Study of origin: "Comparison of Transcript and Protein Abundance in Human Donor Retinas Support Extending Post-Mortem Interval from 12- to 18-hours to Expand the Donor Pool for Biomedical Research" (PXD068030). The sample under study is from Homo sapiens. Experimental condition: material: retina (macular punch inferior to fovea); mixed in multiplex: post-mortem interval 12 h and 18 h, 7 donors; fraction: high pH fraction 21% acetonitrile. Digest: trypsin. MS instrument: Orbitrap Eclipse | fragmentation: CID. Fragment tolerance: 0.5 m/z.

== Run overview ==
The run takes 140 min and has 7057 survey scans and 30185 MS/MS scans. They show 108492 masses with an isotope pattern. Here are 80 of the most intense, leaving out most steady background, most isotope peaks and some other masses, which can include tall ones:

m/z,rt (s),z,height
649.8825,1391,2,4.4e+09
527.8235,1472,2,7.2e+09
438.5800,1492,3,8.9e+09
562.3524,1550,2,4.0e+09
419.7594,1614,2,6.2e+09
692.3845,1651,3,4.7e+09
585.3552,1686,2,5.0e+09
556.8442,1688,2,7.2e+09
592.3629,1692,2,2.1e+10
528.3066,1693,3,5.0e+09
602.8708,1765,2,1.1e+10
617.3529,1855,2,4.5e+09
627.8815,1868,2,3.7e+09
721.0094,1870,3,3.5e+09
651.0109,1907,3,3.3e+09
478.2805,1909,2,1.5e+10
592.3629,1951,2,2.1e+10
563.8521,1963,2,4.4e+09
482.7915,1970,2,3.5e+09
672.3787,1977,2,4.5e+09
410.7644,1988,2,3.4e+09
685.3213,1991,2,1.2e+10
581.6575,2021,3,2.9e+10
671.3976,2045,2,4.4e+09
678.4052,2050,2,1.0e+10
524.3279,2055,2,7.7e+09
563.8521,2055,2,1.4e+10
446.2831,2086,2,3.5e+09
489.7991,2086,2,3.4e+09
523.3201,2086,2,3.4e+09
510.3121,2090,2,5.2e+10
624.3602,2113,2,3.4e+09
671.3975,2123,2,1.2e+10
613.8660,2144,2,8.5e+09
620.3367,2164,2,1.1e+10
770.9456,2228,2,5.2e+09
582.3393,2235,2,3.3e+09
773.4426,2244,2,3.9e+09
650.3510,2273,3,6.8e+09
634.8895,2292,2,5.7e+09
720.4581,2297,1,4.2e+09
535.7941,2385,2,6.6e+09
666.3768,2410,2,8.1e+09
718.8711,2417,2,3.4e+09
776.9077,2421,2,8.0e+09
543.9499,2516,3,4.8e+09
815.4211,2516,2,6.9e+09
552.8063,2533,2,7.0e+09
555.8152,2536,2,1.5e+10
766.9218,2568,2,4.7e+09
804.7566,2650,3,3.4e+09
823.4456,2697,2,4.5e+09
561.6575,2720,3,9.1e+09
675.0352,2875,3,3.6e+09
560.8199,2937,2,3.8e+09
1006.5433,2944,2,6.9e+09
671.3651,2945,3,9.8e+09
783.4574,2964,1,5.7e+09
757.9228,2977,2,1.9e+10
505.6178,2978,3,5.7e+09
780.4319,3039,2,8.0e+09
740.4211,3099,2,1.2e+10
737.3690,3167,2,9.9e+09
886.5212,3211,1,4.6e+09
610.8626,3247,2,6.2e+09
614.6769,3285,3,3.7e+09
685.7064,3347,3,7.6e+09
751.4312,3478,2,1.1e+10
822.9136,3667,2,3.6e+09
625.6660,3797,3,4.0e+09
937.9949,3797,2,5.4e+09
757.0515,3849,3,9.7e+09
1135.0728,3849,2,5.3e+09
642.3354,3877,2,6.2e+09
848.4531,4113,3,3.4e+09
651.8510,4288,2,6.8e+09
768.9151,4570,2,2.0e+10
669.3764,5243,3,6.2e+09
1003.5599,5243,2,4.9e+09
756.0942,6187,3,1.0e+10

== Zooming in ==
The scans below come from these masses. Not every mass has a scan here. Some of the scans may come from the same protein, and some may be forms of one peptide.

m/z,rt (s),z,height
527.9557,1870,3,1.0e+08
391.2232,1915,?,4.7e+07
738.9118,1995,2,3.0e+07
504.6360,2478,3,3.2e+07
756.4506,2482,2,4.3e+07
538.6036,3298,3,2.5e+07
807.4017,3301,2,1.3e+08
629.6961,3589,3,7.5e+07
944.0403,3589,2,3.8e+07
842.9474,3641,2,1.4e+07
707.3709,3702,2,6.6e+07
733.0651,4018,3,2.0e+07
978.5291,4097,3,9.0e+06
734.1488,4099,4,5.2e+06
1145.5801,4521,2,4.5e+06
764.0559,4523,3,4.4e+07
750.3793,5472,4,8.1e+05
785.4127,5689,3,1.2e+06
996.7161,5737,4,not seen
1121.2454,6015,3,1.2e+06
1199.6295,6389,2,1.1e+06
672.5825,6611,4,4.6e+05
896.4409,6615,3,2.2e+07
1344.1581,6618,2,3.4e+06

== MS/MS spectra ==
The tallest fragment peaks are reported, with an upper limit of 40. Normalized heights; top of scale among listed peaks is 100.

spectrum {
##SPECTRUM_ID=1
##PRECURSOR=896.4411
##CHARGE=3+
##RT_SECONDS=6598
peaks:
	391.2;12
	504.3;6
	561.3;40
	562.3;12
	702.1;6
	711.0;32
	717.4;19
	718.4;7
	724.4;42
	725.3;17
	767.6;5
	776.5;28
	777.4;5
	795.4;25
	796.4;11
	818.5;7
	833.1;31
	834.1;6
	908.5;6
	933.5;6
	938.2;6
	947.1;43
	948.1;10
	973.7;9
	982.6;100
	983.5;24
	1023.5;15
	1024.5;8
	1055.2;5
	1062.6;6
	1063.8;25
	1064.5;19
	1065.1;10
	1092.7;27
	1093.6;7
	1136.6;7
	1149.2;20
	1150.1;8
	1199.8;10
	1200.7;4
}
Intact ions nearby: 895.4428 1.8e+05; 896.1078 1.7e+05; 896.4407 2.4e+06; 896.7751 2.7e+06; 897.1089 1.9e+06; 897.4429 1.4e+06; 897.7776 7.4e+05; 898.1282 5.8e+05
Peptide matches:
1) (tmtpro)-LDAITDEENDMLDLAYGLTDR, probability 99%
Source protein: Adrenodoxin, mitochondrial (FDX1, P10109)
Fragment assignments: 391.2 = y3, 504.3 = y4, 561.3 = y5, 562.3 = y5 iso1, 702.1 = b10-H2O^2+, 711.0 = b10^2+, 717.4 = b4, 718.4 = b4 iso1, 724.4 = y6, 725.3 = y6 iso1, 776.5 = b11^2+, 795.4 = y7, 796.4 = y7 iso1, 818.5 = b5, 833.1 = b12^2+, 908.5 = y8, 933.5 = b6, 947.1 = b14^2+, 973.7 = b15-H2O^2+, 982.6 = b15^2+, 1023.5 = y9, 1024.5 = y9 iso1, 1055.2 = b16-H2O^2+, 1062.6 = b7, 1064.5 = b16^2+, 1092.7 = b17^2+, 1136.6 = y10, 1149.2 = b18^2+, 1199.8 = b19^2+

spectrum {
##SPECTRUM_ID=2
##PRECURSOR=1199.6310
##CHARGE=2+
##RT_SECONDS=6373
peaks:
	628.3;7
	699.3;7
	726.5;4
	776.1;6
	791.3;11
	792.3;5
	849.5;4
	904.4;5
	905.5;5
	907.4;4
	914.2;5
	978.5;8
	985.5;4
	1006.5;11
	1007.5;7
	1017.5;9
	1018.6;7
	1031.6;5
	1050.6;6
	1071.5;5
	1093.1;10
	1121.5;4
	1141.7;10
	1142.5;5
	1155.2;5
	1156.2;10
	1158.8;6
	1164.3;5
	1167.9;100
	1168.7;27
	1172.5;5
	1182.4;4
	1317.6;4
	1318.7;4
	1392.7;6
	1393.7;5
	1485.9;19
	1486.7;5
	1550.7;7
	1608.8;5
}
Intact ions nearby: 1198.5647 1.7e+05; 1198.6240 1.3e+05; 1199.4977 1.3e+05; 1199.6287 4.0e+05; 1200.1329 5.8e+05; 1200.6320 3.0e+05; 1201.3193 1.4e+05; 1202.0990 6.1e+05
Peptide matches:
1) (tmtpro)-GAGGEDLIM(ox)LDIYAIEELR, probability 90%
Source protein: Alanine--tRNA ligase, cytoplasmic (AARS1, P49588)
Fragment assignments: 791.3 = b6, 792.3 = b6 iso1, 904.4 = b7, 1006.5 = y8, 1007.5 = y8 iso1, 1017.5 = b8, 1018.6 = b8 iso1, 1121.5 = y9, 1392.7 = b11, 1393.7 = b11 iso1

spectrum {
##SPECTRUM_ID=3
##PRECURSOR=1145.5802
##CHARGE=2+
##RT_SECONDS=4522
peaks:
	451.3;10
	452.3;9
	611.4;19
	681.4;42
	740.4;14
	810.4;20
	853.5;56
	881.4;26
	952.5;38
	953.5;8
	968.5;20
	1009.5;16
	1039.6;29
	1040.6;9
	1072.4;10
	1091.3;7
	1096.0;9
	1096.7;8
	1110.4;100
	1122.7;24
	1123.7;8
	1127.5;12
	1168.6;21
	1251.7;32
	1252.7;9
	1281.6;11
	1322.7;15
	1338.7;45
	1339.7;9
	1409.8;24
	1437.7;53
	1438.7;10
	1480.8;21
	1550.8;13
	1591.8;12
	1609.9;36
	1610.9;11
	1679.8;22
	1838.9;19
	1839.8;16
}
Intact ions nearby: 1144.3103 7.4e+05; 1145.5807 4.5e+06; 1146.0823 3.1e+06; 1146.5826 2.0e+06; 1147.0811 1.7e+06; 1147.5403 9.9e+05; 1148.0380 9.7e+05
Peptide matches:
1) (tmtpro)-FGGDEAAGLEADLEC(cam)K(tmtpro), probability 99%
Source protein: Alanine--tRNA ligase, cytoplasmic (AARS1, P49588)
Fragment assignments: 451.3 = y1, 452.3 = b1, 611.4 = y2, 681.4 = b4, 740.4 = y3, 810.4 = b5, 853.5 = y4, 881.4 = b6, 952.5 = b7, 953.5 = b7 iso1, 968.5 = y5, 1009.5 = b8, 1039.6 = y6, 1040.6 = y6 iso1, 1122.7 = b9, 1123.7 = b9 iso1, 1168.6 = y7, 1251.7 = b10, 1252.7 = b10 iso1, 1281.6 = y8, 1322.7 = b11, 1338.7 = y9, 1339.7 = y9 iso1, 1409.8 = y10, 1437.7 = b12, 1438.7 = b12 iso1, 1480.8 = y11, 1550.8 = b13, 1591.8 = y12-H2O, 1609.9 = y12, 1610.9 = y12 iso1, 1679.8 = b14, 1838.9 = y15

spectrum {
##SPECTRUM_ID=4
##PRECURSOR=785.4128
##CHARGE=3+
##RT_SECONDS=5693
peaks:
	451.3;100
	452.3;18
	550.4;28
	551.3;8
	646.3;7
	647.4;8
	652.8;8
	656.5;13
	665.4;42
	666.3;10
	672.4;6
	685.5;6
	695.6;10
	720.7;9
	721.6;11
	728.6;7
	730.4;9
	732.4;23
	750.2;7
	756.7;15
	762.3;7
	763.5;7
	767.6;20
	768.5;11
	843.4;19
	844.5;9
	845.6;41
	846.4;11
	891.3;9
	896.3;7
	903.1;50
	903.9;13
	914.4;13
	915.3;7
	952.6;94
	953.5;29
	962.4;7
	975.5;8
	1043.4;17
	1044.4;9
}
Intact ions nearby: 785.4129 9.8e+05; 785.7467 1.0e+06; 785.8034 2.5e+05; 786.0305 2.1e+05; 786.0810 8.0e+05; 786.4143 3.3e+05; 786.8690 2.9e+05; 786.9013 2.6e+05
Peptide matches:
1) DVMQQQLAEYQELLDVK(tmtpro), probability 99%
Source protein: Lamin-B2 (LMNB2, Q03252)
Fragment assignments: 451.3 = y1, 452.3 = y1 iso1, 550.4 = y2, 551.3 = y2 iso1, 647.4 = y3-H2O or y8-H2O^2+, 656.5 = y8^2+, 665.4 = y3, 666.3 = y3 iso1, 730.4 = b6, 732.4 = b12^2+, 756.7 = y10^2+, 843.4 = b7, 844.5 = b7 iso1, 845.6 = b14^2+, 896.3 = b8-H2O, 903.1 = b15^2+, 914.4 = b8, 915.3 = b8 iso1, 952.6 = b16^2+, 1043.4 = b9, 1044.4 = b9 iso1

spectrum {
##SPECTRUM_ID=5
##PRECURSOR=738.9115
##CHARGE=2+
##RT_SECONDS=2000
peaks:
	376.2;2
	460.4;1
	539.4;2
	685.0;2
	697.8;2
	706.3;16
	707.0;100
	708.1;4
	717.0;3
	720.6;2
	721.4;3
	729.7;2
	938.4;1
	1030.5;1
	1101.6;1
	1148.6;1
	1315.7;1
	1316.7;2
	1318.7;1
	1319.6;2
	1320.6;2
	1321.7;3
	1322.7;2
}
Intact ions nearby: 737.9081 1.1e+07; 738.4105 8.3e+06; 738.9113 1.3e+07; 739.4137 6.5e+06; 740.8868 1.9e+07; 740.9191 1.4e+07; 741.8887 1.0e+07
Peptide matches:
1) (tmtpro)-AAATM(ox)ATPLPGR, probability 90%
Source protein: Lamin-B2 (LMNB2, Q03252)
Fragment assignments: 376.2 = b1, 539.4 = y5, 1148.6 = b9

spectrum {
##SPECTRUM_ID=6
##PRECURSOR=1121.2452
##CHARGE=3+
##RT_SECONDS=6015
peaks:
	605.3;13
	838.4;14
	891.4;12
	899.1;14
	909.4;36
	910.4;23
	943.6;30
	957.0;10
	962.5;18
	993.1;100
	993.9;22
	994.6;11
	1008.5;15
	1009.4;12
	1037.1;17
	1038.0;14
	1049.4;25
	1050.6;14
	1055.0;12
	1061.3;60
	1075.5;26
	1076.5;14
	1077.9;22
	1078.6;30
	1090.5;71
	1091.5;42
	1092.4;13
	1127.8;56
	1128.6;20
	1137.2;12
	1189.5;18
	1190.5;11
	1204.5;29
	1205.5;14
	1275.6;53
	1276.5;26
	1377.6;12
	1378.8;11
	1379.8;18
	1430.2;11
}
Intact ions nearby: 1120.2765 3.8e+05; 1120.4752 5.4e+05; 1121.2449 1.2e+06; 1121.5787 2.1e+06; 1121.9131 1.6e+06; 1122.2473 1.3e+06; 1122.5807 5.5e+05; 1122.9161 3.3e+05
Peptide matches:
1) (tmtpro)-C(cam)GQQLAIEAPVDADLVSTVPESATPAALAY, probability 90%
Source protein: Amidophosphoribosyltransferase (PPAT, Q06203)
Fragment assignments: 605.3 = y6, 891.4 = b5, 943.6 = b15^2+, 962.5 = b6, 993.1 = b16^2+, 1075.5 = b7, 1076.5 = b7 iso1, 1090.5 = y11, 1091.5 = y11 iso1, 1127.8 = b19-H2O^2+, 1189.5 = y12, 1190.5 = y12 iso1, 1204.5 = b8, 1205.5 = b8 iso1, 1275.6 = b9, 1276.5 = b9 iso1, 1377.6 = y14

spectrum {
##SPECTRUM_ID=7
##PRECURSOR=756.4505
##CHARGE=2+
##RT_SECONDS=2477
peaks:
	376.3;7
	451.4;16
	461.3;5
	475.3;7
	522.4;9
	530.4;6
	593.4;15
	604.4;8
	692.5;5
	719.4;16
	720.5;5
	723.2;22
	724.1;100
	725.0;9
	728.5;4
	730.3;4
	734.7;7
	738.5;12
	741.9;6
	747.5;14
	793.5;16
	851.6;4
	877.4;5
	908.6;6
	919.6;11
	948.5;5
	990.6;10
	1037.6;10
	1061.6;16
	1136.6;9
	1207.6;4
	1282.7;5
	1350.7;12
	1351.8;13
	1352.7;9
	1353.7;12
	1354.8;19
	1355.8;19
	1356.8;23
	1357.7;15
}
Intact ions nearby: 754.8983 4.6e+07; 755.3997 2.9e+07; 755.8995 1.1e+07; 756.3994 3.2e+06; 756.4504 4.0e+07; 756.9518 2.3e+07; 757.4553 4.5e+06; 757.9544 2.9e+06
Peptide matches:
1) (tmtpro)-AVEDTVAAK(tmtpro), probability 99%
Source protein: Ketimine reductase mu-crystallin (CRYM, Q14894)
Fragment assignments: 376.3 = b1, 451.4 = y1, 475.3 = b2, 522.4 = y2, 593.4 = y3, 604.4 = b3, 692.5 = y4, 719.4 = b4, 720.5 = b4 iso1, 747.5 = precursor-H2O^2+, 793.5 = y5, 908.6 = y6, 919.6 = b6, 990.6 = b7, 1037.6 = y7, 1061.6 = b8, 1136.6 = y8

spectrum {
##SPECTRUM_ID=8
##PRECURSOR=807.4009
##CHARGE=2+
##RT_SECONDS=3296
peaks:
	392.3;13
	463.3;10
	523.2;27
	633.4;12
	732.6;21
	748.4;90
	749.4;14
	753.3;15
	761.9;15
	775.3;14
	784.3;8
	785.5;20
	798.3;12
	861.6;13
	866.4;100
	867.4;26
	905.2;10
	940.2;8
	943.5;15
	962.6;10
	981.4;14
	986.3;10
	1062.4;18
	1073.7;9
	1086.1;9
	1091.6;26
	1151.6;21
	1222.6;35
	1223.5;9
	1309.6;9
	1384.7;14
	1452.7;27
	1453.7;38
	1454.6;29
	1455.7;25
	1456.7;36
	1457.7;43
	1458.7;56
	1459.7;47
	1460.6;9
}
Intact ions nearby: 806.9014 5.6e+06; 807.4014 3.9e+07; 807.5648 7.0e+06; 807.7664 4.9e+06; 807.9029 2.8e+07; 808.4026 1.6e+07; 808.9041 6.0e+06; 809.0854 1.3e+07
Peptide matches:
1) (tmtpro)-SAGLDLTEMC(cam)GR, probability 99%
Source protein: Enoyl-CoA delta isomerase 1, mitochondrial (ECI1, P42126)
Fragment assignments: 392.3 = b1, 463.3 = b2, 523.2 = y4, 633.4 = b4, 748.4 = b5, 749.4 = b5 iso1, 753.3 = y6, 798.3 = precursor-H2O^2+, 861.6 = b6, 866.4 = y7, 867.4 = y7 iso1, 962.6 = b7, 981.4 = y8, 1091.6 = b8, 1151.6 = y10, 1222.6 = y11, 1223.5 = y11 iso1

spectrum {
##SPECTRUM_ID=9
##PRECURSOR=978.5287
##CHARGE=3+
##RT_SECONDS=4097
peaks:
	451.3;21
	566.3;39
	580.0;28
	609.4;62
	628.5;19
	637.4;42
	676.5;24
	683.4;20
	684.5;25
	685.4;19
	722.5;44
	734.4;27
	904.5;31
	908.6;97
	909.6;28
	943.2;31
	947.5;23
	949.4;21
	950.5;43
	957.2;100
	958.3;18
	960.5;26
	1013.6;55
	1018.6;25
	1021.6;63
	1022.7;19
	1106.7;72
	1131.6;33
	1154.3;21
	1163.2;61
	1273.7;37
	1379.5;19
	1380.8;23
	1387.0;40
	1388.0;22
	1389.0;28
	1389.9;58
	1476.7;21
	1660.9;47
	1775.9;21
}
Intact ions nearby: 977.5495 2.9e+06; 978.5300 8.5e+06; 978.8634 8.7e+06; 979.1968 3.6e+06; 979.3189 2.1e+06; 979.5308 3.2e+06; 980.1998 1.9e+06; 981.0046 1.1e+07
Peptide matches:
1) (tmtpro)-AQTEGINISEEALN(deam)HLGEIGTK(tmtpro), probability 98%
Source protein: RuvB-like 1 (RUVBL1, Q9Y265)
Fragment assignments: 451.3 = y1, 566.3 = b8^2+, 580.0 = y8^2+, 609.4 = y3, 637.4 = y9^2+, 722.5 = y4, 734.4 = b4, 904.5 = b6, 908.6 = y6, 909.6 = y6 iso1, 957.2 = b15^2+, 1013.6 = b16^2+, 1018.6 = b7, 1021.6 = y7, 1022.7 = y7 iso1, 1106.7 = b18^2+, 1131.6 = b8, 1154.3 = b19-H2O^2+, 1163.2 = b19^2+, 1273.7 = y9, 1387.0 = y10, 1388.0 = y10 iso1, 1476.7 = b11, 1660.9 = b13, 1775.9 = b14

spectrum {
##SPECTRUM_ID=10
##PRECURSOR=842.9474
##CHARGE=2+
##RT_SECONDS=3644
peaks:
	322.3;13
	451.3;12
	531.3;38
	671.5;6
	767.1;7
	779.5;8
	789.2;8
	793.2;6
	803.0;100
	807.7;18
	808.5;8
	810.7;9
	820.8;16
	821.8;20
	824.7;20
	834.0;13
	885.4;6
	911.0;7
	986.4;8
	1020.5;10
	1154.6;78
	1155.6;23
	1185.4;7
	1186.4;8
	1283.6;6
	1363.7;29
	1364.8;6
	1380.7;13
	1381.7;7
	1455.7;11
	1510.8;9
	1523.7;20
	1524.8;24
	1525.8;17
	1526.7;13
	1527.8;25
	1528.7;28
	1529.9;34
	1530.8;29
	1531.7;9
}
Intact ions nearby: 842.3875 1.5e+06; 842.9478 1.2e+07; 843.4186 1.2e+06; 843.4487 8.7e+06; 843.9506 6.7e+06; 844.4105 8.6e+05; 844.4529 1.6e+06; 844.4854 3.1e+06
Peptide matches:
1) (tmtpro)-PEPATGYTLEFR, probability 99%
Source protein: Fascin (FSCN1, Q16658)
Fragment assignments: 322.3 = y2, 451.3 = y3, 531.3 = b2, 671.5 = a4, 834.0 = precursor-H2O^2+, 885.4 = y7, 986.4 = y8, 1020.5 = b7, 1154.6 = y10, 1155.6 = y10 iso1, 1283.6 = y11, 1363.7 = b10, 1364.8 = b10 iso1, 1510.8 = b11

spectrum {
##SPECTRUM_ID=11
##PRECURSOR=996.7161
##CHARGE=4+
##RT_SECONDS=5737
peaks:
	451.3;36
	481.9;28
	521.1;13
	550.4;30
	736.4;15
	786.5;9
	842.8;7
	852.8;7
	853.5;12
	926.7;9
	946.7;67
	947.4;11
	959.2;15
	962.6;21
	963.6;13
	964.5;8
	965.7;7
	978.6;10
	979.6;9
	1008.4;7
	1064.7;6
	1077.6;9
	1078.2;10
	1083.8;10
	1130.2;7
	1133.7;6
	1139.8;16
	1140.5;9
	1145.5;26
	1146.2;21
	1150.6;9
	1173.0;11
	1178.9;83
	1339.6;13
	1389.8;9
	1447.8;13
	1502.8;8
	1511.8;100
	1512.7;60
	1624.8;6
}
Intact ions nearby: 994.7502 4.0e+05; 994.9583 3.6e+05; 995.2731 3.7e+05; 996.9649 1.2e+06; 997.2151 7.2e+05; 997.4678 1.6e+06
Peptide matches:
1) (tmtpro)-NADGFIDLEEYIGDM(ox)YSHDGNTDEPEWVK(tmtpro), probability 90%
Source protein: Calumenin (CALU, O43852)
Fragment assignments: 451.3 = y1, 481.9 = y5^2+, 550.4 = y2, 736.4 = y3, 786.5 = b11^2+, 842.8 = b12^2+, 962.6 = y5, 963.6 = y5 iso1, 1064.7 = y15^2+, 1083.8 = b16^2+, 1133.7 = b8-NH3, 1150.6 = b8 or y17^2+, 1389.8 = b22^2+, 1502.8 = b24-H2O^2+, 1511.8 = b24^2+, 1624.8 = b26^2+

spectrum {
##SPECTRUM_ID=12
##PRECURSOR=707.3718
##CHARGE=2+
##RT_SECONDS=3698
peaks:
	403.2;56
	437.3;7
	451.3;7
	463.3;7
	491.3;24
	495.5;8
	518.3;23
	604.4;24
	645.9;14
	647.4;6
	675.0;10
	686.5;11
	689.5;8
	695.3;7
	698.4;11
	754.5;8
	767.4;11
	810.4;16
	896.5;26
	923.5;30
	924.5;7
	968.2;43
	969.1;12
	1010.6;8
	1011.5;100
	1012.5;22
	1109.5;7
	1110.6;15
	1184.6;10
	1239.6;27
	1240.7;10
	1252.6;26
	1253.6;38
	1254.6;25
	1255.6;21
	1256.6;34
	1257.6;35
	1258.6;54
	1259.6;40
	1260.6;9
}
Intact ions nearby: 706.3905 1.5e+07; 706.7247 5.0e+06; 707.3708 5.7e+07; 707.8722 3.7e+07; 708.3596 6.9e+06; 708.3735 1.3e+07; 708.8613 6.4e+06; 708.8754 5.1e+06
Peptide matches:
1) (tmtpro)-WIYEDVER, probability 99%
Source protein: Calumenin (CALU, O43852)
Fragment assignments: 403.2 = y3, 463.3 = a1, 491.3 = b1, 518.3 = y4, 604.4 = b2, 647.4 = y5, 698.4 = precursor-H2O^2+, 767.4 = b3, 810.4 = y6, 896.5 = b4, 923.5 = y7, 924.5 = y7 iso1, 1011.5 = b5, 1012.5 = b5 iso1, 1110.6 = b6, 1239.6 = b7, 1240.7 = b7 iso1

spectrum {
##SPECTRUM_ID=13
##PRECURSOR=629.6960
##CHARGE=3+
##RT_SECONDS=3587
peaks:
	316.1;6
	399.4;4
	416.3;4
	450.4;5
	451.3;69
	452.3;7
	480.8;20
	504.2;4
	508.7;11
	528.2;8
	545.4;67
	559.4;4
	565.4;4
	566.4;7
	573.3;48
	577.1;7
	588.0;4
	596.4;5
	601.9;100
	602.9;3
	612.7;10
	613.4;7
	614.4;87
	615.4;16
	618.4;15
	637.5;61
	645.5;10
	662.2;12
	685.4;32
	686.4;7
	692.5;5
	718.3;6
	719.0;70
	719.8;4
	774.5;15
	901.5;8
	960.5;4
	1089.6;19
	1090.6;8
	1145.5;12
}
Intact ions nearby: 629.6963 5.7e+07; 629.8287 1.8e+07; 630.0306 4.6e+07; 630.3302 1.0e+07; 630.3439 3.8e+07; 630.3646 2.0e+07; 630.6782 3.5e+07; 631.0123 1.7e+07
Peptide matches:
1) (tmtpro)-QVLEGEEIAYK(tmtpro), probability 99%
Source protein: Lamin-B2 (LMNB2, Q03252)
Fragment assignments: 416.3 = b5^2+, 451.3 = y1, 452.3 = y1 iso1, 480.8 = b6^2+, 545.4 = b7^2+, 596.4 = y2-H2O, 601.9 = b8^2+, 614.4 = y2, 615.4 = y2 iso1, 637.5 = b9^2+, 645.5 = b3, 685.4 = y3, 686.4 = y3 iso1, 719.0 = b10^2+, 774.5 = b4, 960.5 = b6, 1089.6 = b7, 1090.6 = b7 iso1

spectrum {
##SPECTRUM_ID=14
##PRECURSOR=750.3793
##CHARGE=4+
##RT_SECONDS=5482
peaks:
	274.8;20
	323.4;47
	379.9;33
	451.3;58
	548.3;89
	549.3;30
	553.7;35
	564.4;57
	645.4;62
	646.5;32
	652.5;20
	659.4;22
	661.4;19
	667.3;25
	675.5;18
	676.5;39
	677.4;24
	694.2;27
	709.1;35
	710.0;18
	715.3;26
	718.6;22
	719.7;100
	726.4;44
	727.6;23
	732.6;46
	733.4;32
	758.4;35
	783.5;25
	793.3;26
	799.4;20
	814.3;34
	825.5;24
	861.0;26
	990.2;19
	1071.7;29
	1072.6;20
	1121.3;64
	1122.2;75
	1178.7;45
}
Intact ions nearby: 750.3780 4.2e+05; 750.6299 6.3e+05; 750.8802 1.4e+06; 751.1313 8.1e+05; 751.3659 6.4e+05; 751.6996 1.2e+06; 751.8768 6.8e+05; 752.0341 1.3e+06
Peptide matches:
1) (tmtpro)-C(cam)DTYATEFDLEAEEYVPLPK(tmtpro), probability 90%
Source protein: RuvB-like 1 (RUVBL1, Q9Y265)
Fragment assignments: 274.8 = y2^2+, 379.9 = y4^2+, 451.3 = y1, 548.3 = y2, 549.3 = y2 iso1, 661.4 = y3, 675.5 = y9^2+, 758.4 = y4, 825.5 = b11^2+, 861.0 = b12^2+, 990.2 = b14^2+, 1071.7 = b15^2+, 1121.3 = b16^2+

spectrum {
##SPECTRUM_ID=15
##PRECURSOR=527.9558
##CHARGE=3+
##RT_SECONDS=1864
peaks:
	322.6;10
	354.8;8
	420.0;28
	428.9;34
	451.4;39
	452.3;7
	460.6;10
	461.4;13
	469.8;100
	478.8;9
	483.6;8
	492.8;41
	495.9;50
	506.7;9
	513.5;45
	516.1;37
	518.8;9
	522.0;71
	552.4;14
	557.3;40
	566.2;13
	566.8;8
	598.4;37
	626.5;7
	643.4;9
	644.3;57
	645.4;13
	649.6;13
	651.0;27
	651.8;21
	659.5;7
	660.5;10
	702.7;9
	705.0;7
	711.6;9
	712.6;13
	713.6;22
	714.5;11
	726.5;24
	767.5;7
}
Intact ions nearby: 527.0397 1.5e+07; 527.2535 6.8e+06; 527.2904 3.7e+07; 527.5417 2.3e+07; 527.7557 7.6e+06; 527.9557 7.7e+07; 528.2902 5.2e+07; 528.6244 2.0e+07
Peptide matches:
1) (tmtpro)-DHSPDQFK(tmtpro), probability 99%
Source protein: Enoyl-[acyl-carrier-protein] reductase, mitochondrial (MECR, Q9BV79)
Fragment assignments: 420.0 = b5-H2O^2+, 428.9 = b5^2+, 451.4 = y1, 452.3 = y1 iso1, 469.8 = y5^2+, 492.8 = b6^2+, 513.5 = y6^2+, 522.0 = precursor-H2O^3+, 557.3 = b2, 566.2 = b7^2+, 598.4 = y2, 644.3 = b3, 645.4 = b3 iso1, 726.5 = y3

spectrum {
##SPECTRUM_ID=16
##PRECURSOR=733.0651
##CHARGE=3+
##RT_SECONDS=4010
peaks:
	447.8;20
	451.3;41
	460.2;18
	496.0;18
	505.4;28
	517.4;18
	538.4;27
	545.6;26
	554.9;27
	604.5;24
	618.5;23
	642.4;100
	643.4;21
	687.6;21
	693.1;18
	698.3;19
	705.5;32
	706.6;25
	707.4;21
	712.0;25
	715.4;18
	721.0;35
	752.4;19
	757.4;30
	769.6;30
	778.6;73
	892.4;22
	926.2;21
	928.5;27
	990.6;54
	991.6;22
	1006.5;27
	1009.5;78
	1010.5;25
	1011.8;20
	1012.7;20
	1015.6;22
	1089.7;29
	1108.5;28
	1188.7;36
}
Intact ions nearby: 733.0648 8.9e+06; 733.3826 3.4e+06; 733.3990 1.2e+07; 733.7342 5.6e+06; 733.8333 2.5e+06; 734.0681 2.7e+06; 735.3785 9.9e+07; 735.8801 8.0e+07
Peptide matches:
1) (tmtpro)-LVTSIGDVVN(deam)HDPVVGDR, probability 95%
Source protein: Glycogen phosphorylase, brain form (PYGB, P11216)
Fragment assignments: 447.8 = y8^2+, 505.4 = y9^2+, 517.4 = b2, 554.9 = y10^2+, 604.5 = y11^2+, 618.5 = b3, 642.4 = y6, 643.4 = y6 iso1, 705.5 = b4, 712.0 = b11-H2O^2+, 721.0 = b11^2+, 757.4 = y7, 769.6 = b12-H2O^2+, 778.6 = b12^2+, 926.2 = b15^2+, 990.6 = b7, 991.6 = b7 iso1, 1009.5 = y9, 1010.5 = y9 iso1, 1089.7 = b8, 1108.5 = y10, 1188.7 = b9

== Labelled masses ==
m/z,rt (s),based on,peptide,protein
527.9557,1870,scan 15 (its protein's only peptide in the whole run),(tmtpro)-DHSPDQFK(tmtpro),MECR (rests on one peptide)
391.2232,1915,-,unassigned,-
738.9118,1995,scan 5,(tmtpro)-AAATM(ox)ATPLPGR,LMNB2
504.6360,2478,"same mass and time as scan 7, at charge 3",(tmtpro)-AVEDTVAAK(tmtpro),CRYM
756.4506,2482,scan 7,(tmtpro)-AVEDTVAAK(tmtpro),CRYM
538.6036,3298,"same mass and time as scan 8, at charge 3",(tmtpro)-SAGLDLTEMC(cam)GR,ECI1
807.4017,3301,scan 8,(tmtpro)-SAGLDLTEMC(cam)GR,ECI1
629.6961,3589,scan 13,(tmtpro)-QVLEGEEIAYK(tmtpro),LMNB2
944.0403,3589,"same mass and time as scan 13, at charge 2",(tmtpro)-QVLEGEEIAYK(tmtpro),LMNB2
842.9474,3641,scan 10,(tmtpro)-PEPATGYTLEFR,FSCN1
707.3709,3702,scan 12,(tmtpro)-WIYEDVER,CALU
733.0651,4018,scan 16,(tmtpro)-LVTSIGDVVN(deam)HDPVVGDR,PYGB
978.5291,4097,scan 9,(tmtpro)-AQTEGINISEEALN(deam)HLGEIGTK(tmtpro),RUVBL1
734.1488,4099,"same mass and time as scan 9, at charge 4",(tmtpro)-AQTEGINISEEALN(deam)HLGEIGTK(tmtpro),RUVBL1
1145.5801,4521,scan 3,(tmtpro)-FGGDEAAGLEADLEC(cam)K(tmtpro),AARS1
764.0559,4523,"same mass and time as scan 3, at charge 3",(tmtpro)-FGGDEAAGLEADLEC(cam)K(tmtpro),AARS1
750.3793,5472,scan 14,(tmtpro)-C(cam)DTYATEFDLEAEEYVPLPK(tmtpro),RUVBL1
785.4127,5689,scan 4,DVMQQQLAEYQELLDVK(tmtpro),LMNB2
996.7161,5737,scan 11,(tmtpro)-NADGFIDLEEYIGDM(ox)YSHDGNTDEPEWVK(tmtpro),CALU
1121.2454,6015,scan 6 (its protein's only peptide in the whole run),(tmtpro)-C(cam)GQQLAIEAPVDADLVSTVPESATPAALAY,PPAT (rests on one peptide)
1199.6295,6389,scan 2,(tmtpro)-GAGGEDLIM(ox)LDIYAIEELR,AARS1
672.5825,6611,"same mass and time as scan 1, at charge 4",(tmtpro)-LDAITDEENDMLDLAYGLTDR,FDX1
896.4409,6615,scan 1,(tmtpro)-LDAITDEENDMLDLAYGLTDR,FDX1
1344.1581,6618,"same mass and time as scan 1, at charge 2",(tmtpro)-LDAITDEENDMLDLAYGLTDR,FDX1

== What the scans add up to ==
- Scans 2 and 3: 2 peptides of Alanine--tRNA ligase, cytoplasmic (AARS1, P49588). These scans cover residues 138-153 and 456-474 of its 968 residues.
- Scans 4, 5 and 13: 3 peptides of Lamin-B2 (LMNB2, Q03252). These scans cover residues 17-28, 365-381 and 506-516 of its 620 residues.
- Scans 9 and 14: 2 peptides of RuvB-like 1 (RUVBL1, Q9Y265). These scans cover residues 206-225 and 379-400 of its 456 residues.
- Scans 11 and 12: 2 peptides of Calumenin (CALU, O43852). These scans cover residues 104-111 and 203-231 of its 315 residues.